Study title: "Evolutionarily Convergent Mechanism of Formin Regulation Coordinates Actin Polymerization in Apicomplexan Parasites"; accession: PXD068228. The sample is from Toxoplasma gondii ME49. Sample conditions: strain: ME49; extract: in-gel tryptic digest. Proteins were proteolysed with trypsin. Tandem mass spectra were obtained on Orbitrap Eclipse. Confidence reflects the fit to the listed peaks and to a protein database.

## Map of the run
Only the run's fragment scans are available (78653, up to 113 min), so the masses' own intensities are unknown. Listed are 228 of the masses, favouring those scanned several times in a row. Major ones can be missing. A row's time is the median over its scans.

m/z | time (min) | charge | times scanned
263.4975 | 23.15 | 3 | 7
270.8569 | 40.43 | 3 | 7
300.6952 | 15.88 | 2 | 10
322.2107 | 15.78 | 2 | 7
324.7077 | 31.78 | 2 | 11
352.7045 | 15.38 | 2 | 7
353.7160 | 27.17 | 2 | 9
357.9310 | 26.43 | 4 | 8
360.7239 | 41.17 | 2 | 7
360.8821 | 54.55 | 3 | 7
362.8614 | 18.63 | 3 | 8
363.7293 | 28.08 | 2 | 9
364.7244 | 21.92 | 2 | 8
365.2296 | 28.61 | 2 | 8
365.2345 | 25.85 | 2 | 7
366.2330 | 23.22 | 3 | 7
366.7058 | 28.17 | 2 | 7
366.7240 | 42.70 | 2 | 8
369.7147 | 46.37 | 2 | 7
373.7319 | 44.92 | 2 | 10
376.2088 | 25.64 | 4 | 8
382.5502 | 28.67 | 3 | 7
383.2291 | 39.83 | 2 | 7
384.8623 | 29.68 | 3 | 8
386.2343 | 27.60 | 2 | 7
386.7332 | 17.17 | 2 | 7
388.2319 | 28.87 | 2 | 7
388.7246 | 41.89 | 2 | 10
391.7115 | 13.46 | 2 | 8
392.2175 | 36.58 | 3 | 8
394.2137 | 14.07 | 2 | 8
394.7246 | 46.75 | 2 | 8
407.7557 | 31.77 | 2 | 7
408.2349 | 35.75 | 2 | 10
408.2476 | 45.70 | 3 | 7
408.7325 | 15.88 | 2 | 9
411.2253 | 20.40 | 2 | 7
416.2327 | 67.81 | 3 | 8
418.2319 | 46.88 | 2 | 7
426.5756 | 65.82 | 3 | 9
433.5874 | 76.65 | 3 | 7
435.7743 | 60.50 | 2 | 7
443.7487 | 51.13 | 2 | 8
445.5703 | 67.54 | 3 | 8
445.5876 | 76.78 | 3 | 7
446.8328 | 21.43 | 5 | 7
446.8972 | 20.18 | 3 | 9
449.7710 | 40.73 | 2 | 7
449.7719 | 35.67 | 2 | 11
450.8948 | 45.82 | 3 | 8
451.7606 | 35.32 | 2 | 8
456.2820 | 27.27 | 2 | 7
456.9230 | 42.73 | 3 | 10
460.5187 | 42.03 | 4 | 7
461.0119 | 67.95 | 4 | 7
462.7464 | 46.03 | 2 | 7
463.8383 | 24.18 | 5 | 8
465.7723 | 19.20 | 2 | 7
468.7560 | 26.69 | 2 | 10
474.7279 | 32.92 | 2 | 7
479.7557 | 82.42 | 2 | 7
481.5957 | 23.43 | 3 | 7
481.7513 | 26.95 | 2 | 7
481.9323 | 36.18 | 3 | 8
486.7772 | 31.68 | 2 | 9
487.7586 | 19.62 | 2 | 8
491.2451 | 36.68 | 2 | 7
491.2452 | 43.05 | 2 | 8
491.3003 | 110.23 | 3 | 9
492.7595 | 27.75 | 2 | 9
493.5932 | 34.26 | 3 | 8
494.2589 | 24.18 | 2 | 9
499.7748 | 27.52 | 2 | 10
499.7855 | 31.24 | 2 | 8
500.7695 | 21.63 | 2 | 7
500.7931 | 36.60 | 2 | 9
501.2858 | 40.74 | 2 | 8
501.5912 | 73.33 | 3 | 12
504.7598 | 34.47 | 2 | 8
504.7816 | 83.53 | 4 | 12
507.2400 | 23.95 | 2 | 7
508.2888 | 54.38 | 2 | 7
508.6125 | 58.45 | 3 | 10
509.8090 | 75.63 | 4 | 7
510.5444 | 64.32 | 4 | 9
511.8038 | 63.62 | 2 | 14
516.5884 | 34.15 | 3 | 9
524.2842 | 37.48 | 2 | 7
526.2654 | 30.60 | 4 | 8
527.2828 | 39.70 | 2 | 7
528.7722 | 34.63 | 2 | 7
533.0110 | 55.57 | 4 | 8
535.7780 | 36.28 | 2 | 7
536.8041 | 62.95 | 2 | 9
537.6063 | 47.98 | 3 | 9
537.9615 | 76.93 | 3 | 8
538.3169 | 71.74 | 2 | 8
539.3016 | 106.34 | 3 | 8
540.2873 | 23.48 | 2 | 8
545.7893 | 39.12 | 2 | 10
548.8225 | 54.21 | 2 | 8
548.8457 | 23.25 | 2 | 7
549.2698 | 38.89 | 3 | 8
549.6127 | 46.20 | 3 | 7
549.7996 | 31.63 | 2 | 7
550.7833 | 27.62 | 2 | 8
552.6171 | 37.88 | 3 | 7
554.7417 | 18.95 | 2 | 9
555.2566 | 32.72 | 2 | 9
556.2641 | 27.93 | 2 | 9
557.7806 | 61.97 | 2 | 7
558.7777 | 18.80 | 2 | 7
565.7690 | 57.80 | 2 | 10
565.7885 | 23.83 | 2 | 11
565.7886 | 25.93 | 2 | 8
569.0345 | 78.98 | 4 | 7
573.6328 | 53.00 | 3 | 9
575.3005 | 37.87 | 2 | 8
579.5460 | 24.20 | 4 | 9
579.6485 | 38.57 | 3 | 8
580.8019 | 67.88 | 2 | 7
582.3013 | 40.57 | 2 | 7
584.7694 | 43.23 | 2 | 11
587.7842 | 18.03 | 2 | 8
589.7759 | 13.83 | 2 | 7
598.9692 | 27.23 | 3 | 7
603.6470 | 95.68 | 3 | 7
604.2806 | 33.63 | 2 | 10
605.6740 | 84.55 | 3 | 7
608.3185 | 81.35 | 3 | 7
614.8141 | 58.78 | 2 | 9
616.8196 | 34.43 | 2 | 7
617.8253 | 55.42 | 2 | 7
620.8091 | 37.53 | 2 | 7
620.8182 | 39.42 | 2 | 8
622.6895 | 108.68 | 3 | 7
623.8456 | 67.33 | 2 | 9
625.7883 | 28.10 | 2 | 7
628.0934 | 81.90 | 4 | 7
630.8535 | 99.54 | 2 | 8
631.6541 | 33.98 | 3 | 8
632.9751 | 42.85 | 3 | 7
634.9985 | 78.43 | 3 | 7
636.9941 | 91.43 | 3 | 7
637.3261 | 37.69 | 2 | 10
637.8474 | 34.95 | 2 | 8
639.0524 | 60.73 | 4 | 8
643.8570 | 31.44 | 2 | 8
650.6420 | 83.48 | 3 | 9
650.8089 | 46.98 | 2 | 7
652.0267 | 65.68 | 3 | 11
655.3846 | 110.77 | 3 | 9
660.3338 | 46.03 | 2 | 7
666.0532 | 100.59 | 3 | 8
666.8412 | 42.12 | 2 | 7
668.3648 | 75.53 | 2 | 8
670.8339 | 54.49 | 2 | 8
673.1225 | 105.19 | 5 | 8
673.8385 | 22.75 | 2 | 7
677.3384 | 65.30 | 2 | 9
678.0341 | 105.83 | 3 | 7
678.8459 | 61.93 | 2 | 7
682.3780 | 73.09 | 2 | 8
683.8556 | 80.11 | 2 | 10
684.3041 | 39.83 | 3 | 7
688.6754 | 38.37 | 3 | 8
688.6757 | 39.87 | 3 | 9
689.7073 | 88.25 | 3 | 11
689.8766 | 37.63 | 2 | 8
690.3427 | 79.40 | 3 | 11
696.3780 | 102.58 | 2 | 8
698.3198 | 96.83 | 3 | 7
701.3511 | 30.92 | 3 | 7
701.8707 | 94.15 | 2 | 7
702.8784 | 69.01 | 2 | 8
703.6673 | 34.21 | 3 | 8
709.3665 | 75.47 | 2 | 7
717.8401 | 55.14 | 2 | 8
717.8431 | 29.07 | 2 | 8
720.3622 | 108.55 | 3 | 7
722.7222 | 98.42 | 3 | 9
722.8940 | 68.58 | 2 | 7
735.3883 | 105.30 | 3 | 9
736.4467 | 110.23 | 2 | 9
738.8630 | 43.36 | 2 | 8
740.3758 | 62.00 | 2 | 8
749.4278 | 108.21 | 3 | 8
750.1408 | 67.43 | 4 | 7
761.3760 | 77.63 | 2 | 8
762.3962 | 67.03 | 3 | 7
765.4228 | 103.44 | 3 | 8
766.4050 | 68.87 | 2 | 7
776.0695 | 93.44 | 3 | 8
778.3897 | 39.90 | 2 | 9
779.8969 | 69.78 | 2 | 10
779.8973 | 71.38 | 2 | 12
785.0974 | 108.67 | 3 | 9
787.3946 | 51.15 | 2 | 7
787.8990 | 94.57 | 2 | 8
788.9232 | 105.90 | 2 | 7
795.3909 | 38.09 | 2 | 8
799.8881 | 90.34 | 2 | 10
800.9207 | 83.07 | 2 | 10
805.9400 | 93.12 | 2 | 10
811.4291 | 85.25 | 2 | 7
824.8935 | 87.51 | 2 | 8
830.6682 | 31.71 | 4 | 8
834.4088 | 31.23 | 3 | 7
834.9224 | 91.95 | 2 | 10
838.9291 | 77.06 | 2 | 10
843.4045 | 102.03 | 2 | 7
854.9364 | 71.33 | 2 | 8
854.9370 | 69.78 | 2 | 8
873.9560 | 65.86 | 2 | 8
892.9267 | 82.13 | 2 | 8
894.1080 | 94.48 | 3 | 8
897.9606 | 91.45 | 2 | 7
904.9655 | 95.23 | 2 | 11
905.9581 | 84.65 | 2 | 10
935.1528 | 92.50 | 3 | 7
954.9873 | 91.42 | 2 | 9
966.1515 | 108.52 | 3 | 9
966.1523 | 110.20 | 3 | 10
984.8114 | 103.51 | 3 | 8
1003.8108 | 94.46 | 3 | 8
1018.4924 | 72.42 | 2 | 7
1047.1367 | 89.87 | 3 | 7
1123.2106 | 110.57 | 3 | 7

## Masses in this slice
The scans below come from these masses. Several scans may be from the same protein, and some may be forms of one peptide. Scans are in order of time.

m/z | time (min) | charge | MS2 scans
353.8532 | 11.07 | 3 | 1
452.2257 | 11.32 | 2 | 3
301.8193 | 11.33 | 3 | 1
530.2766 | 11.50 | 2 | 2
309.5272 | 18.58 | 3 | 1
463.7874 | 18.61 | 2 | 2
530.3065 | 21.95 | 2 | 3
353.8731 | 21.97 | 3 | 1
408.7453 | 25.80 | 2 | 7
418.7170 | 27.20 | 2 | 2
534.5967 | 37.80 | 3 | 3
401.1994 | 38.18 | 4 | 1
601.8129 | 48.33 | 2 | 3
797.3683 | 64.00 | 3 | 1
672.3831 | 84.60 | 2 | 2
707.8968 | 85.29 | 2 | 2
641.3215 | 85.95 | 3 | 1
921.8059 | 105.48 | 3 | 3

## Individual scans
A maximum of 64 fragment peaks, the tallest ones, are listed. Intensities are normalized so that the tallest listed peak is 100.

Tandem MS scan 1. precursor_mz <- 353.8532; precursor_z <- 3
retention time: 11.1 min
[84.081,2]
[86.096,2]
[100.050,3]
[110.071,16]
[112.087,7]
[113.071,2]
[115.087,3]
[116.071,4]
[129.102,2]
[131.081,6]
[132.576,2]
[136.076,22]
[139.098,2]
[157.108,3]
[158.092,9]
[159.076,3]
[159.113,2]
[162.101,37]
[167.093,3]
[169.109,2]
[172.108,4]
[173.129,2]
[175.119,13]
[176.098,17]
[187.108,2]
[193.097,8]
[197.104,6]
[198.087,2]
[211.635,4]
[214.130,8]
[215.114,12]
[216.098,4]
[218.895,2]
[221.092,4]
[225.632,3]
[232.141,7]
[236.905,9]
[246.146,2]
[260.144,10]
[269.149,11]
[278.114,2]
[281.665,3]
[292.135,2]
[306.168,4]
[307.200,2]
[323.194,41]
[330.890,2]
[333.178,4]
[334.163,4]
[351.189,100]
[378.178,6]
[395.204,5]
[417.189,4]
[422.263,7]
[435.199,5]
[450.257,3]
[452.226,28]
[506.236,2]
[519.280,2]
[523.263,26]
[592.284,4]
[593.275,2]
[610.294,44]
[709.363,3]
Peptide: RGHVSAGYGR
Match probability: 99%
Explained peaks:
imm H: 110.071
imm R-NH3: 112.087
internal SA-CO: 131.081
imm Y: 136.076
y1-H2O: 157.108
y1-NH3: 158.092
internal SA: 159.076
internal VS-CO: 159.113
b3-H2O++: 167.093
y1: 175.119
b3++: 176.098
internal VS: 187.108
internal GY-CO: 193.097
b2-NH3: 197.104
internal SAG-H2O: 198.087
b2: 214.130
y2-NH3: 215.114
internal SAG: 216.098
internal GY: 221.092
b4++: 225.632
y2: 232.141
b5-H2O++: 260.144
b5++: 269.149
internal GYG: 278.114
a3: 323.194
b7++: 333.178
b3-NH3: 334.163
b3: 351.189
y3-NH3: 378.178
y3: 395.204
a4: 422.263
y4-NH3: 435.199
b4: 450.257
y4: 452.226
y5-NH3: 506.236
b5-H2O: 519.280
y5: 523.263
y6-H2O: 592.284
y6: 610.294
y7: 709.363

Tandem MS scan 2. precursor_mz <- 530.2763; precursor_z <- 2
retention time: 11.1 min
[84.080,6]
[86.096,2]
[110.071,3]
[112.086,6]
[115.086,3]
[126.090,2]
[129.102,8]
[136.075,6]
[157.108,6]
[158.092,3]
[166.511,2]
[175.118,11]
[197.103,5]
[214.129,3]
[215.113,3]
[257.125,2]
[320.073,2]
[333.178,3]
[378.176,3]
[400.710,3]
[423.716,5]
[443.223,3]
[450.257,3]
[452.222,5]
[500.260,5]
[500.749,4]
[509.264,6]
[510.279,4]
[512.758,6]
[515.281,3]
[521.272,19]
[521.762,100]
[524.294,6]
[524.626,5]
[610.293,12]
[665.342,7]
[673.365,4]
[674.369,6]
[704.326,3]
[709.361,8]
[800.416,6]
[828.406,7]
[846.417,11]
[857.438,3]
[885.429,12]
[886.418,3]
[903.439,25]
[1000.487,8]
The same neutral mass as scan 1, in a different charge state and at about the same time. Recurring here: that scan's b2, b4, b7++, y1, y4, y6 and y7.
Peptide: RGHVSAGYGR
Match probability: 99%
Explained peaks:
imm H: 110.071
imm R-NH3: 112.086
imm Y: 136.075
y1-H2O: 157.108
y1-NH3: 158.092
y1: 175.118
b2-NH3: 197.103
b2: 214.129
y2-NH3: 215.113
b7++: 333.178
y3-NH3: 378.176
y8++: 423.716
b9++: 443.223
b4: 450.257
y4: 452.222
p-H2O++: 521.272
p-NH3++: 521.762
y6: 610.293
b7: 665.342
y7: 709.361
a8: 800.416
b8: 828.406
y8: 846.417
a9: 857.438
b9: 885.429
y9-NH3: 886.418
y9: 903.439

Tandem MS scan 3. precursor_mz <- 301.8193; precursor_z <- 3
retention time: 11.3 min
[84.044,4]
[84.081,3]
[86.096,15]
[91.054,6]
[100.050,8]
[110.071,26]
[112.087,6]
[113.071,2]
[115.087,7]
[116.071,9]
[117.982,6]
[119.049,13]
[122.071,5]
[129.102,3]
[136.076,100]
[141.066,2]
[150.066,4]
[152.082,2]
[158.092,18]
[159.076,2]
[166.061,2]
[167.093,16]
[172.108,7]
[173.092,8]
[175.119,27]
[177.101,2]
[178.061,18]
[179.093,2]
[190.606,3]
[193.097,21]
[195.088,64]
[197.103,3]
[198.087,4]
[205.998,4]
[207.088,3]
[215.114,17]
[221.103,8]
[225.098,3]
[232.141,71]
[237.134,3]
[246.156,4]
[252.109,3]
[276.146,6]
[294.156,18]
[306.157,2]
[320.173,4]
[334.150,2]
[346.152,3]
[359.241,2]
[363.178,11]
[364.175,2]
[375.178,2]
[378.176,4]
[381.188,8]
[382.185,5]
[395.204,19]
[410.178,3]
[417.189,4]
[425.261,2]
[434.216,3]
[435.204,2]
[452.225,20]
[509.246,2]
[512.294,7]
Compared with scan 1, the neutral mass is about 156.10 Da lighter. Shared peaks include scan 1's y1, y2 and y3. Shifted by that mass: scan 1's b3 to 195.088 (b2 here), b4 to 294.156 (b3 here).
Peptide: GHVSAGYGR
Match probability: 99%
Explained peaks:
imm H: 110.071
imm R-NH3: 112.087
imm Y: 136.076
internal SA-H2O: 141.066
y1-NH3: 158.092
internal SA: 159.076
a2: 167.093
y1: 175.119
b2: 195.088
y2-NH3: 215.114
y2: 232.141
internal HV: 237.134
b3-H2O: 276.146
b3: 294.156
b4-H2O: 363.178
y3-NH3: 378.176
b4: 381.188
y3: 395.204
b5-H2O: 434.216
y4-NH3: 435.204
b5: 452.225
b6: 509.246

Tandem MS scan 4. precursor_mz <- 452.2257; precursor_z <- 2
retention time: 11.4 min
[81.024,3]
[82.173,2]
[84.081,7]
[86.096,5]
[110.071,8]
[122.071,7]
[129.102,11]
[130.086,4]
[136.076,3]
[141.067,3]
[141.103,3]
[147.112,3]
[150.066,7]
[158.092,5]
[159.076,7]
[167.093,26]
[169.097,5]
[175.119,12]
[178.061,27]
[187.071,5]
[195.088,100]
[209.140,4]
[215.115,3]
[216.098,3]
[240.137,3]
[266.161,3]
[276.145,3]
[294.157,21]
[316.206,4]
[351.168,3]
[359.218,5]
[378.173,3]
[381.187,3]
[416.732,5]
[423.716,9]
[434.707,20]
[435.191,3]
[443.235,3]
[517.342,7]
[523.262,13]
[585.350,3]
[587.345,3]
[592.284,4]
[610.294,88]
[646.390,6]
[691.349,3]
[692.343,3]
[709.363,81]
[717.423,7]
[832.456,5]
The same neutral mass as scan 3, at another charge and at about the same time. Recurring here: that scan's b2, b3, b4 and y1.
Peptide: GHVSAGYGR
Match probability: 99%
Explained peaks:
imm H: 110.071
imm Y: 136.076
internal SA-H2O: 141.067
y1-NH3: 158.092
internal SA: 159.076
a2: 167.093
y1: 175.119
b2: 195.088
y2-NH3: 215.115
internal SAG: 216.098
a3: 266.161
b3-H2O: 276.145
b3: 294.157
y3-NH3: 378.173
b4: 381.187
y8++: 423.716
y5: 523.262
y6-H2O: 592.284
y6: 610.294
y7-H2O: 691.349
y7-NH3: 692.343
y7: 709.363

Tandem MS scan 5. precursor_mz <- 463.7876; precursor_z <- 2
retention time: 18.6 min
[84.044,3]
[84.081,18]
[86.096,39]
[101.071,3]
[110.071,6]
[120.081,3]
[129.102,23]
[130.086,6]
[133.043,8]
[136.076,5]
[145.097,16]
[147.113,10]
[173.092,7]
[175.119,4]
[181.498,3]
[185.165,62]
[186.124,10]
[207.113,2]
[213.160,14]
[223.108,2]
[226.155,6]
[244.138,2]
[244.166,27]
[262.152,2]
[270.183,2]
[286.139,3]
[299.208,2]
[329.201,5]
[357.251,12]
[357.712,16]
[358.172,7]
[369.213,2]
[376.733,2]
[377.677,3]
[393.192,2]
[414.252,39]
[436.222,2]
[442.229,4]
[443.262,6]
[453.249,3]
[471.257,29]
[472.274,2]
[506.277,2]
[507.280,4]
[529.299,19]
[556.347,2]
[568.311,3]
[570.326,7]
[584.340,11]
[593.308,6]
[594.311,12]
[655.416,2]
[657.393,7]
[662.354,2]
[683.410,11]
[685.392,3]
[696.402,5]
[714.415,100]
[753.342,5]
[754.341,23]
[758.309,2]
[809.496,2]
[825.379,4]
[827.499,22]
Peptide: VLGKGDLPK
Match probability: 99%
Explained peaks:
imm K-NH3: 84.081
imm L/I: 86.096
y1-H2O: 129.102
y1-NH3: 130.086
y1: 147.113
a2: 185.165
internal GK: 186.124
b2: 213.160
y2-H2O: 226.155
y2: 244.166
b3: 270.183
internal GDL: 286.139
internal LGK: 299.208
y6++: 329.201
y3: 357.251
y7++: 357.712
internal GKGD: 358.172
y8++: 414.252
y4: 472.274
y5: 529.299
b6: 570.326
a7: 655.416
y6: 657.393
b7: 683.410
y7-H2O: 696.402
y7: 714.415
y8-H2O: 809.496
y8: 827.499
Another precursor seems to contribute: TAC[+57.0215]SLMSR (2+, m/z 463.22): b2 173.092, y1 175.119, y2 262.152, y3 393.192, y4 506.277, y5 593.308, y6 753.342

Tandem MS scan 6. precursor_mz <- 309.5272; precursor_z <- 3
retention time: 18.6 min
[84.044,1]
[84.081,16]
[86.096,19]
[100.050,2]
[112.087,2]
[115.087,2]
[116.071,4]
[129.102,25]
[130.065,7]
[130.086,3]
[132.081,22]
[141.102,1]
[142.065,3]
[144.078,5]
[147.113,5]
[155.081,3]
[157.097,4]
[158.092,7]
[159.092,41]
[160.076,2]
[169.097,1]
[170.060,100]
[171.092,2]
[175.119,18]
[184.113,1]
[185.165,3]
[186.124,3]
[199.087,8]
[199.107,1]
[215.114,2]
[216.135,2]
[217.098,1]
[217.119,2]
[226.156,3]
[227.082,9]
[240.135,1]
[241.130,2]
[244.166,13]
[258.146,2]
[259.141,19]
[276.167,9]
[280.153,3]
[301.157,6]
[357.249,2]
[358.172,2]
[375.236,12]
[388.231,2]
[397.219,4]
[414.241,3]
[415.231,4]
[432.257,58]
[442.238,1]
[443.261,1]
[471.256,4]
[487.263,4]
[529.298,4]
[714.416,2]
The same neutral mass as scan 5, at another charge and at about the same time. Recurring here: that scan's y1, y2, y3, y5 and y7.
Peptide: VLGKGDLPK
Match probability: 90%
Explained peaks:
imm K-NH3: 84.081
imm L/I: 86.096
y1-H2O: 129.102
y1-NH3: 130.086
y1: 147.113
a2: 185.165
y2-H2O: 226.156
y2: 244.166
y3: 357.249
y5: 529.298
y7: 714.416

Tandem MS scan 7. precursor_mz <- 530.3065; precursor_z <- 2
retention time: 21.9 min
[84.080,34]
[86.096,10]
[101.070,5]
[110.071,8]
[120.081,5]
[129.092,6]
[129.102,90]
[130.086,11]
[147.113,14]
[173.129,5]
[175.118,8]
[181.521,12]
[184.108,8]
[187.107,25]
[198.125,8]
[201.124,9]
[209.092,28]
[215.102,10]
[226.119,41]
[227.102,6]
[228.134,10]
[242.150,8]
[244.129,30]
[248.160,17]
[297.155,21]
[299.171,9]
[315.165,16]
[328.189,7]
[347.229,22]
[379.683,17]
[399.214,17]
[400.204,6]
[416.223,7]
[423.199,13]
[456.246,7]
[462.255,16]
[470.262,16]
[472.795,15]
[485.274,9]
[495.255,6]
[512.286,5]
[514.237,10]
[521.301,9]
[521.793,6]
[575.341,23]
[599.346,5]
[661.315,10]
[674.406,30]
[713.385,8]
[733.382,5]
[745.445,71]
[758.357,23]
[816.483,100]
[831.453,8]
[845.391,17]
Peptide: DKAAVIDVTK
Match probability: 99%
Explained peaks:
imm K-NH3: 84.080
imm L/I: 86.096
y1-H2O: 129.102
y1-NH3: 130.086
y1: 147.113
internal VT-CO: 173.129
internal DV-CO: 187.107
internal VT: 201.124
internal DV: 215.102
b2-H2O: 226.119
b2-NH3: 227.102
internal AAV: 242.150
b2: 244.129
y2: 248.160
b3-H2O: 297.155
b3: 315.165
internal VID: 328.189
y3: 347.229
y4: 462.255
y9++: 472.795
b5: 485.274
p-H2O++: 521.301
p-NH3++: 521.793
y5: 575.341
y6: 674.406
b7: 713.385
y7: 745.445
y8: 816.483

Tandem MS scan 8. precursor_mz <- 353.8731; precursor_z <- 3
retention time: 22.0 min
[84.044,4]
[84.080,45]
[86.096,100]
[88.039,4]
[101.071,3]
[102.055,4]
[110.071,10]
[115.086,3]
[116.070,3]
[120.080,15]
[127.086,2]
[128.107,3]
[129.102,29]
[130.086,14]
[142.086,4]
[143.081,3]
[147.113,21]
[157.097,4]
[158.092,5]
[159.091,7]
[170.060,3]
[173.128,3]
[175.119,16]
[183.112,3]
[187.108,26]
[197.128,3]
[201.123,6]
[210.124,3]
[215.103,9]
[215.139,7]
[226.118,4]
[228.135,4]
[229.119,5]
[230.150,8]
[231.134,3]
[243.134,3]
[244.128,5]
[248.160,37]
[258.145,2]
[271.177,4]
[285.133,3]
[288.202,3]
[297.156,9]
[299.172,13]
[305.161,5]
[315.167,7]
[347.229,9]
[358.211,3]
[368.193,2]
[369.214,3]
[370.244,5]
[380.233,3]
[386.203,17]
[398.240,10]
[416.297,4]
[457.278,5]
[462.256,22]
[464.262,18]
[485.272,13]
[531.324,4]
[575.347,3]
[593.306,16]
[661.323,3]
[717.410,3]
The same neutral mass as scan 7, at another charge and at about the same time. Shared peaks include that scan's b2, b3, b5, y1, y2, y3 and y4.
Peptide: DKAAVIDVTK
Match probability: 99%
Explained peaks:
imm K-NH3: 84.080
imm L/I: 86.096
a1: 88.039
internal AA-CO: 115.086
y2-NH3++: 116.070
y1-H2O: 129.102
y1-NH3: 130.086
internal AA: 143.081
y1: 147.113
internal VT-CO: 173.128
internal VT-H2O: 183.112
internal DV-CO: 187.108
internal VT: 201.123
internal DV: 215.103
b2-H2O: 226.118
internal ID: 229.119
y2-H2O: 230.150
y2-NH3: 231.134
b2: 244.128
y2: 248.160
internal KAA: 271.177
b3-H2O: 297.156
b3: 315.167
y3: 347.229
a4: 358.211
b4-H2O: 368.193
internal KAAV: 370.244
b4: 386.203
a5: 457.278
y4: 462.256
b5: 485.272

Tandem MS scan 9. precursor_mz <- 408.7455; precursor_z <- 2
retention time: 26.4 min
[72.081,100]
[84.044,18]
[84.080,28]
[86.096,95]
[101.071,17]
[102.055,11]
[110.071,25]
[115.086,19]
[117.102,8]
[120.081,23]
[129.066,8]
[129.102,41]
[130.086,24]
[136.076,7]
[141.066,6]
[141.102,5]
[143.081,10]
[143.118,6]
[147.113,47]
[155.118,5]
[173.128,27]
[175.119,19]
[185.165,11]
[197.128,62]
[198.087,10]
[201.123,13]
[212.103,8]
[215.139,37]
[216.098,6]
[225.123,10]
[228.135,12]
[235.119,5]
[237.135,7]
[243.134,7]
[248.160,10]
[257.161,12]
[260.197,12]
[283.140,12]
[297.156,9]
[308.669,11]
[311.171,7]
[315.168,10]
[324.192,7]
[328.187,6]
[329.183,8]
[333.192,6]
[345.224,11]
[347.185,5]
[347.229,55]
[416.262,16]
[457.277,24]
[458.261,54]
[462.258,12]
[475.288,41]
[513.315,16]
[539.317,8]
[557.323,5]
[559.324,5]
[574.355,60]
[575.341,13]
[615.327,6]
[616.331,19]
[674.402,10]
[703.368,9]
Compared with scan 8, this peptide measures about 243.12 Da lighter. Shared peaks include that scan's y1, y2, y3 and y4. Moved by the same mass: scan 8's b4 to 143.081 (b2 here).
Peptide: AAVIDVTK
Match probability: 95%
Explained peaks:
imm V: 72.081
imm K-NH3: 84.080
imm L/I: 86.096
a2: 115.086
y1-H2O: 129.102
y1-NH3: 130.086
b2: 143.081
y1: 147.113
y2: 248.160
internal VID: 328.187
y3: 347.229
y4: 462.258
y5: 575.341
y6: 674.402

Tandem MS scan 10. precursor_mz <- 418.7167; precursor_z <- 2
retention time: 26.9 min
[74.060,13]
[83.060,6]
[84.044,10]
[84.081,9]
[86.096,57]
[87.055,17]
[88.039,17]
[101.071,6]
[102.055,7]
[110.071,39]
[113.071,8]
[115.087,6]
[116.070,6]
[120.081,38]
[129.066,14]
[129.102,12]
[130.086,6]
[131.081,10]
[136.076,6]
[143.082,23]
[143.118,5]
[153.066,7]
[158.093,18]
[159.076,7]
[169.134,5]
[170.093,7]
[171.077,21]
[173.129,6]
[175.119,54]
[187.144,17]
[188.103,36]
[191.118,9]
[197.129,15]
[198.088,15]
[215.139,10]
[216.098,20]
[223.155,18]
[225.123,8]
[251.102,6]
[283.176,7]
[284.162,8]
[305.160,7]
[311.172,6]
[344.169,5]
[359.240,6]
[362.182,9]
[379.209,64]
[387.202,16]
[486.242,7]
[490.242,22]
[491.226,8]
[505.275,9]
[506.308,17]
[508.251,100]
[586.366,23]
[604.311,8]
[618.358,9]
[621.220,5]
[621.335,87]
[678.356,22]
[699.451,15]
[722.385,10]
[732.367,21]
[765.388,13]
Peptide: ASGDFLAR
Match probability: 99%
Explained peaks:
imm L/I: 86.096
imm D: 88.039
imm F: 120.081
a2: 131.081
y1-NH3: 158.093
b2: 159.076
y1: 175.119
a3: 188.103
b3-H2O: 198.088
b3: 216.098
y5++: 311.172
y3: 359.240
y4: 506.308
y5-NH3: 604.311
y5: 621.335
y6: 678.356
y7: 765.388

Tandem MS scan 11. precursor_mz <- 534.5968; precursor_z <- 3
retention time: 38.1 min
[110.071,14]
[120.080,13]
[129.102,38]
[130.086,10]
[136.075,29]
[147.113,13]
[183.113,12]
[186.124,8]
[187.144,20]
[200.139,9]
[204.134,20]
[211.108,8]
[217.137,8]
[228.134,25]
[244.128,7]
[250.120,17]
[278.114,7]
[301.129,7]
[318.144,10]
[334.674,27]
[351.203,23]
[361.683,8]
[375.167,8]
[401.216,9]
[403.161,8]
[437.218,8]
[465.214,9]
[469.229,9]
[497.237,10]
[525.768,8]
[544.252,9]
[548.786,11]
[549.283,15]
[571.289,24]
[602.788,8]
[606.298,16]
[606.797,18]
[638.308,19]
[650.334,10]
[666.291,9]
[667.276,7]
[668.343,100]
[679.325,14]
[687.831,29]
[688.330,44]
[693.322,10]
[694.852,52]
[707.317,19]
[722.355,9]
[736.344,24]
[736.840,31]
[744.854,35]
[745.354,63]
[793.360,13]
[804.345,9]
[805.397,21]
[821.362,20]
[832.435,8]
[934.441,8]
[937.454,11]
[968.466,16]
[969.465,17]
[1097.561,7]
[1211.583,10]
Peptide: INYDKYHPGYFGK
Match probability: 99%
Explained peaks:
imm H: 110.071
imm F: 120.080
y1-H2O: 129.102
y1-NH3: 130.086
imm Y: 136.075
y1: 147.113
y2-H2O: 186.124
a2: 200.139
y2: 204.134
b2-NH3: 211.108
b2: 228.134
internal DK: 244.128
internal NY-CO: 250.120
internal NY: 278.114
internal YH: 301.129
internal PGY: 318.144
y6++: 334.674
y3: 351.203
internal PGYF: 465.214
y4-NH3: 497.237
internal DKYH: 544.252
y9++: 548.786
y5: 571.289
y10++: 606.298
y10++ M+1: 606.797
y6: 668.343
y11-NH3++: 679.325
y11++: 687.831
y11++ M+1: 688.330
y12-NH3++: 736.344
y12-NH3++ M+1: 736.840
y12++: 744.854
y12++ M+1: 745.354
y7: 805.397
b7: 934.441
y8: 968.466
y8 M+1: 969.465
y10: 1211.583

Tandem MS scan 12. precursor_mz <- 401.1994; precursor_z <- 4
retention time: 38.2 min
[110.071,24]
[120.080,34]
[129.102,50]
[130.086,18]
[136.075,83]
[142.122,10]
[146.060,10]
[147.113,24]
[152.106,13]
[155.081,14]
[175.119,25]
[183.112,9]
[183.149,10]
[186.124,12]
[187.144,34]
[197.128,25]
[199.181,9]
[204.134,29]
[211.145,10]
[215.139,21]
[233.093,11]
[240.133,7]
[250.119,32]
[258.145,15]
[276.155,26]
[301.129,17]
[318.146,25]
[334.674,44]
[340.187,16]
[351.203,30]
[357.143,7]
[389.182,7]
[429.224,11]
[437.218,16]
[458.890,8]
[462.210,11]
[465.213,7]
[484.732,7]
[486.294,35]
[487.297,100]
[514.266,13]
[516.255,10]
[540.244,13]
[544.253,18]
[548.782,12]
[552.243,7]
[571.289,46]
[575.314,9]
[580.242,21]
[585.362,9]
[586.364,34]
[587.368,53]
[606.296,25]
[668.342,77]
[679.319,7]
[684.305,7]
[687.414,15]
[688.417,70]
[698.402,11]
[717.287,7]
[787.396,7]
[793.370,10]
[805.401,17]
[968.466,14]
Same neutral mass as scan 11, at another charge and at about the same time. Shared peaks include that scan's y3, y5, y6, y6++, y7, y8, y9++ and y10++.
Peptide: INYDKYHPGYFGK
Match probability: 99%
Explained peaks:
imm H: 110.071
imm F: 120.080
y1-H2O: 129.102
y1-NH3: 130.086
imm Y: 136.075
y1: 147.113
y2-H2O: 186.124
y2: 204.134
internal PGY: 318.146
y6++: 334.674
y3: 351.203
internal KYH: 429.224
y11+++: 458.890
internal PGYF: 465.213
y8++: 484.732
y4: 514.266
b8++: 516.255
internal DKYH: 544.253
y9++: 548.782
y5: 571.289
y10++: 606.296
y6: 668.342
y11-NH3++: 679.319
y7: 805.401
y8: 968.466

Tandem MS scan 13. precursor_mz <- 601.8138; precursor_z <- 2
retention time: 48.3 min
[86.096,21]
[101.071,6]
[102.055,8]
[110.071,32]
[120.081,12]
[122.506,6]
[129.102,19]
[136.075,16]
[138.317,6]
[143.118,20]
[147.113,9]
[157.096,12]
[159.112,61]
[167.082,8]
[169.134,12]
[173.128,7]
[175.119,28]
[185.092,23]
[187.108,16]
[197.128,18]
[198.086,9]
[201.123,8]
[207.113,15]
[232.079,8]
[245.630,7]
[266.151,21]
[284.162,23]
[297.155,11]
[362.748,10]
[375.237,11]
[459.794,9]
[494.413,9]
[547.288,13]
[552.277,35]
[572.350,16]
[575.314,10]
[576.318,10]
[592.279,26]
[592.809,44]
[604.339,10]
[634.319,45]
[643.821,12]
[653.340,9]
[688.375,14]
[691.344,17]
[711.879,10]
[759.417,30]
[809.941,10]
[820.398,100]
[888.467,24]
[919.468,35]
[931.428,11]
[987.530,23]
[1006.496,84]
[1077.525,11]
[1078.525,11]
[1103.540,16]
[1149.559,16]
Peptide: VPSVWSAETAR
Match probability: 99%
Explained peaks:
imm E: 102.055
internal PS-CO: 157.096
internal SV-CO: 159.112
internal PS-H2O: 167.082
a2: 169.134
y1: 175.119
internal PS: 185.092
internal SV: 187.108
b2: 197.128
b3-H2O: 266.151
b3: 284.162
y5: 547.288
y10++: 552.277
p-H2O++: 592.809
y6: 634.319
y7: 820.398
y8: 919.468
y9: 1006.496
y10: 1103.540

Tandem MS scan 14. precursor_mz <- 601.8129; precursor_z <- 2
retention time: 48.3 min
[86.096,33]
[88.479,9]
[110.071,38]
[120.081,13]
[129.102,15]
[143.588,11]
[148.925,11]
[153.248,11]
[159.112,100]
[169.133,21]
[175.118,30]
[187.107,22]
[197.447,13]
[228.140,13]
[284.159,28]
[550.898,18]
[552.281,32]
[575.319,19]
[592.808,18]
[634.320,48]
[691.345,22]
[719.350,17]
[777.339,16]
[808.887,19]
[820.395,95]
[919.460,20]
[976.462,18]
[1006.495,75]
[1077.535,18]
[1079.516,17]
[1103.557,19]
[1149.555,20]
The same precursor as scan 13 and at about the same time. The peaks in common include scan 13's b3, y1, y6, y7, y8, y9, y10 and y10++.
Peptide: VPSVWSAETAR
Match probability: 99%
Explained peaks:
internal SV-CO: 159.112
a2: 169.133
y1: 175.118
internal SV: 187.107
b3: 284.159
y10++: 552.281
p-H2O++: 592.808
y6: 634.320
y7: 820.395
y8: 919.460
y9: 1006.495
y10: 1103.557

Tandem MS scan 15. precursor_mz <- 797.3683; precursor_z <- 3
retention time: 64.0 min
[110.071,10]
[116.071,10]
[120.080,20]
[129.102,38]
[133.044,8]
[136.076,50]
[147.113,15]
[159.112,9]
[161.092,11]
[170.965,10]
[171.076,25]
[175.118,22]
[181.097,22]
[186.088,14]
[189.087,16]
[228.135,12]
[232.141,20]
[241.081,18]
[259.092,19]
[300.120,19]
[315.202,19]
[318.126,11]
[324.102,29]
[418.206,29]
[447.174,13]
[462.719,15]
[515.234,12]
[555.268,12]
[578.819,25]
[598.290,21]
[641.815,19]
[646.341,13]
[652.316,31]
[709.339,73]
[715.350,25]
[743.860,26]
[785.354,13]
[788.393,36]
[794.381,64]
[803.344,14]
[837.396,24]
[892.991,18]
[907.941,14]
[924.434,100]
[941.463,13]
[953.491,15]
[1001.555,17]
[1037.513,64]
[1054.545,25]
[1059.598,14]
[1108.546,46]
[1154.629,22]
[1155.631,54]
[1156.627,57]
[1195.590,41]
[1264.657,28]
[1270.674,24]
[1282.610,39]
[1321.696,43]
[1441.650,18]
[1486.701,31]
Peptide: STEEENLTGFSSALSQGPHGEGR
Match probability: 99%
Explained peaks:
imm H: 110.071
imm F: 120.080
a2: 161.092
b2-H2O: 171.076
y1: 175.118
y3++: 181.097
internal QG: 186.088
b2: 189.087
internal NL: 228.135
y2: 232.141
internal EE-H2O: 241.081
internal EE: 259.092
b3-H2O: 300.120
b3: 318.126
y4: 418.206
b4: 447.174
y9++: 462.719
y5: 555.268
y12++: 598.290
y13++: 641.815
y6: 652.316
y7: 709.339
y14++: 715.350
y15++: 743.860
y16++: 794.381
b7: 803.344
y8: 837.396
y18++: 907.941
y9: 924.434
y10: 1037.513
y11: 1108.546
y12: 1195.590
y13: 1282.610
y15: 1486.701

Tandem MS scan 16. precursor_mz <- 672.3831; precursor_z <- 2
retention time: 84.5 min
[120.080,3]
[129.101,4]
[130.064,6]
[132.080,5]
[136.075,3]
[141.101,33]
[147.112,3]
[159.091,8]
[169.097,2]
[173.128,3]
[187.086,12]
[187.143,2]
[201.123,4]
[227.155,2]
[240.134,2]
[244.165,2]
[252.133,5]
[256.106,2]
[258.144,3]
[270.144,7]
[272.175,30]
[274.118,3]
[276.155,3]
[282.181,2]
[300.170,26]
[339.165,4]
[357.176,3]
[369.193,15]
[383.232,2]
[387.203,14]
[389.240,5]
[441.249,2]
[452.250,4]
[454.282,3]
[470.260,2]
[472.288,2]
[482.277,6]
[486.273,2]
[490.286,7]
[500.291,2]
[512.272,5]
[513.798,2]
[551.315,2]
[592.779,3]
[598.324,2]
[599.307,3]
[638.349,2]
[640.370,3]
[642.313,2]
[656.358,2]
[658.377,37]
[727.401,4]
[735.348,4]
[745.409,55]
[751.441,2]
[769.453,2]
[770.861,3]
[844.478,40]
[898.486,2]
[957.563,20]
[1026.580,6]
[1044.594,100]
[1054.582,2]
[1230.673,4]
Peptide: LWSLVSPATLEK
Match probability: 99%
Explained peaks:
y1-H2O: 129.101
internal PA-CO: 141.101
y1: 147.112
imm W: 159.091
internal PA: 169.097
internal SL-CO: 173.128
internal SL: 201.123
internal PAT-H2O: 252.133
y2-H2O: 258.144
internal PAT: 270.144
a2: 272.175
internal WS: 274.118
y2: 276.155
b2: 300.170
internal SPAT: 357.176
b3-H2O: 369.193
b3: 387.203
y3: 389.240
b4-H2O: 482.277
internal WSLV: 486.273
y4: 490.286
b4: 500.291
internal PATLE: 512.272
y10-H2O++: 513.798
y6-H2O: 640.370
y6: 658.377
y7-H2O: 727.401
y7: 745.409
y8: 844.478
y9: 957.563
y10-H2O: 1026.580
y10: 1044.594
y11: 1230.673

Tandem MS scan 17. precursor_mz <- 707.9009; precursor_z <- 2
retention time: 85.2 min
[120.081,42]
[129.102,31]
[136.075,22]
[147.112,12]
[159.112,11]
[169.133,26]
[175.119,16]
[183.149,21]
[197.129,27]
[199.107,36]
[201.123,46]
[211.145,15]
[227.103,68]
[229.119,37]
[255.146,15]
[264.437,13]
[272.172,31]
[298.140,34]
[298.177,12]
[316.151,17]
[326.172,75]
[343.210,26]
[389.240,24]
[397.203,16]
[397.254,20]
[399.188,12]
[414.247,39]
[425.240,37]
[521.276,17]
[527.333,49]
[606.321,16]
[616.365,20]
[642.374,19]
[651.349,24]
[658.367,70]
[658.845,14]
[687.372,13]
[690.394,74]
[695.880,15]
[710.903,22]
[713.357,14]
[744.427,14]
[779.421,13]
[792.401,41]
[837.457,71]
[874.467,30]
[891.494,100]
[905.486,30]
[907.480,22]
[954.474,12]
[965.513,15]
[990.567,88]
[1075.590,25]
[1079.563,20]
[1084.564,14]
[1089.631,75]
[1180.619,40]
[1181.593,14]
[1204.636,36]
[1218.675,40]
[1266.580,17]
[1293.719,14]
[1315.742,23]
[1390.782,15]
Peptide: VPEVVFQNILEK
Match probability: 99%
Explained peaks:
imm F: 120.081
y1-H2O: 129.102
y1: 147.112
a2: 169.133
b2: 197.129
a3: 298.177
b3: 326.172
y3: 389.240
b4: 425.240
y5: 616.365
y11++: 658.367
y6: 744.427
y7-NH3: 874.467
y7: 891.494
y8: 990.567
y9: 1089.631
y10: 1218.675
Another precursor seems to contribute: LPEGLLWSGSLSR (2+, m/z 707.89): y1 175.119, b2 211.145, y6 606.321, y7 792.401, y8 905.486, y10 1075.590, y11 1204.636

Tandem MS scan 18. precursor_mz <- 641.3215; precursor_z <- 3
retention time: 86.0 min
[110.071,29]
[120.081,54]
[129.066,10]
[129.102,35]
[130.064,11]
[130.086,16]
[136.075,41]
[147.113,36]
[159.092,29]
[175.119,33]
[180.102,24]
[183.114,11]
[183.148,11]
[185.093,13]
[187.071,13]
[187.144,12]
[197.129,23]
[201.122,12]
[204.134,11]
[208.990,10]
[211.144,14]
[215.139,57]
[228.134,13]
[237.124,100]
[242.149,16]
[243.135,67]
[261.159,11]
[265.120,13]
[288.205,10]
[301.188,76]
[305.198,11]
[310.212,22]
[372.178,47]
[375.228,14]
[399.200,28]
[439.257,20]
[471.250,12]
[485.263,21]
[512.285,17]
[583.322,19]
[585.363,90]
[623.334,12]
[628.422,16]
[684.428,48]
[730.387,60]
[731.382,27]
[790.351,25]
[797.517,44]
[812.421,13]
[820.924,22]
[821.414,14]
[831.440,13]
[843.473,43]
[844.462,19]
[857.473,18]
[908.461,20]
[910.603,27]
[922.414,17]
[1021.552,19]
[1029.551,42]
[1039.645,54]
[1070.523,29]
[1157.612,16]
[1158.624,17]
Peptide: TYQSEGVQWLFALHDK
Match probability: 99%
Explained peaks:
imm H: 110.071
imm F: 120.081
y1-H2O: 129.102
y1-NH3: 130.086
imm Y: 136.075
y1: 147.113
imm W: 159.092
a2: 237.124
b2: 265.120
y3: 399.200
y4: 512.285
y5: 583.322
y6: 730.387
y7: 843.473
y8: 1029.551
y9: 1157.612
y9 M+1: 1158.624

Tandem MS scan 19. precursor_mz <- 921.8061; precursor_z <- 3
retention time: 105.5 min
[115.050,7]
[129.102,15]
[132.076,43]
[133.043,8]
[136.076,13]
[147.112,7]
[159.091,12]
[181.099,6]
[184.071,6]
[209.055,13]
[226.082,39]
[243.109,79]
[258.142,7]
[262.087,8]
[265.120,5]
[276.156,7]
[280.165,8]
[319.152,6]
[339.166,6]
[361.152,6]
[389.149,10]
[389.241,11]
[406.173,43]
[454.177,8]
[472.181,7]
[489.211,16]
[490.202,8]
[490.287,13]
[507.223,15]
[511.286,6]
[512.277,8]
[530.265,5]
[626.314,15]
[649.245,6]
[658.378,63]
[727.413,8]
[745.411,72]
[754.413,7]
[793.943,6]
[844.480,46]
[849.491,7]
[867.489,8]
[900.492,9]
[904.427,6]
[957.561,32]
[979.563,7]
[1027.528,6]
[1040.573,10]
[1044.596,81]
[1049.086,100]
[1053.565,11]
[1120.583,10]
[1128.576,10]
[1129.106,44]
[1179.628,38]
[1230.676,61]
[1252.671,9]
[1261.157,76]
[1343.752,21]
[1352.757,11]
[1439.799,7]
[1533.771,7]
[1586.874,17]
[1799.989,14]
Compared with scan 16, the neutral mass is about 1419.64 Da heavier. Shared peaks include that scan's y3, y4, y6, y7, y8, y9, y10 and y11.
Peptide: NQYTC[+57.0215]PTVNVDKLWSLVSPATLEK
Match probability: 99%
Explained peaks:
y1-H2O: 129.102
imm C(cam): 133.043
imm Y: 136.076
y1: 147.112
imm W: 159.091
b2-NH3: 226.082
b2: 243.109
y2-H2O: 258.142
internal TC[+57.0215]: 262.087
internal YT: 265.120
y2: 276.156
b3-NH3: 389.149
y3: 389.241
b3: 406.173
b4-H2O: 489.211
y4: 490.287
b4: 507.223
internal PTVNV: 511.286
internal PTVNVD: 626.314
b5-H2O: 649.245
y6: 658.378
y7: 745.411
y14++: 793.943
y8: 844.480
y16++: 900.492
y9: 957.561
y19-NH3++: 1040.573
y10: 1044.596
y19++: 1049.086
y20-NH3++: 1120.583
b20-H2O++: 1128.576
y20++: 1129.106
y21++: 1179.628
y11: 1230.676
y22++: 1261.157
y12: 1343.752
y14: 1586.874
y16: 1799.989

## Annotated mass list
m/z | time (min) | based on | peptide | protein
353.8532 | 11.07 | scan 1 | RGHVSAGYGR | RPL27A
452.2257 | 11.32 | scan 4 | GHVSAGYGR | RPL27A
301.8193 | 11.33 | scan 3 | GHVSAGYGR | RPL27A
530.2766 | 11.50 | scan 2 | RGHVSAGYGR | RPL27A
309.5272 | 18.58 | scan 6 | VLGKGDLPK | RPL27A
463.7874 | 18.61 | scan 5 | VLGKGDLPK | RPL27A
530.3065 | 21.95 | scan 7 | DKAAVIDVTK | RPL27A
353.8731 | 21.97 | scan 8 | DKAAVIDVTK | RPL27A
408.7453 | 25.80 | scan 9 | AAVIDVTK | RPL27A
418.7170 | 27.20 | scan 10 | ASGDFLAR | SWI2/SNF2 SRCAP/Ino80 (S8GMT5)
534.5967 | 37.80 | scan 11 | INYDKYHPGYFGK | RPL27A
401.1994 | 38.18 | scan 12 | INYDKYHPGYFGK | RPL27A
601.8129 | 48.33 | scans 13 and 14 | VPSVWSAETAR | SWI2/SNF2 SRCAP/Ino80 (S8GMT5)
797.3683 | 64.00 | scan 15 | STEEENLTGFSSALSQGPHGEGR | SWI2/SNF2 SRCAP/Ino80 (S8GMT5)
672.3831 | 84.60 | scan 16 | LWSLVSPATLEK | RPL27A
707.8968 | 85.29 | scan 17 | VPEVVFQNILEK | SWI2/SNF2 SRCAP/Ino80 (S8GMT5)
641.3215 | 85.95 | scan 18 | TYQSEGVQWLFALHDK | SWI2/SNF2 SRCAP/Ino80 (S8GMT5)
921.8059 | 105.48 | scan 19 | NQYTC[+57.0215]PTVNVDKLWSLVSPATLEK | RPL27A

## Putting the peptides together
- Scans 1, 2, 3, 4, 5, 6, 7, 8, 9, 11, 12, 16 and 19: 8 peptides of Ribosomal protein RPL27A (RPL27A, A0A125YTM2). These scans cover residues 12-21, 43-55, 66-89, 95-104 and 110-118 of its 147 residues.
- Scans 10, 13, 14, 15, 17 and 18: 5 peptides of SWI2/SNF2 SRCAP/Ino80 (TGME49_280800, S8GMT5). These scans cover residues 485-496, 1163-1185, 1223-1238, 1717-1727 and 2419-2426 of its 2894 residues.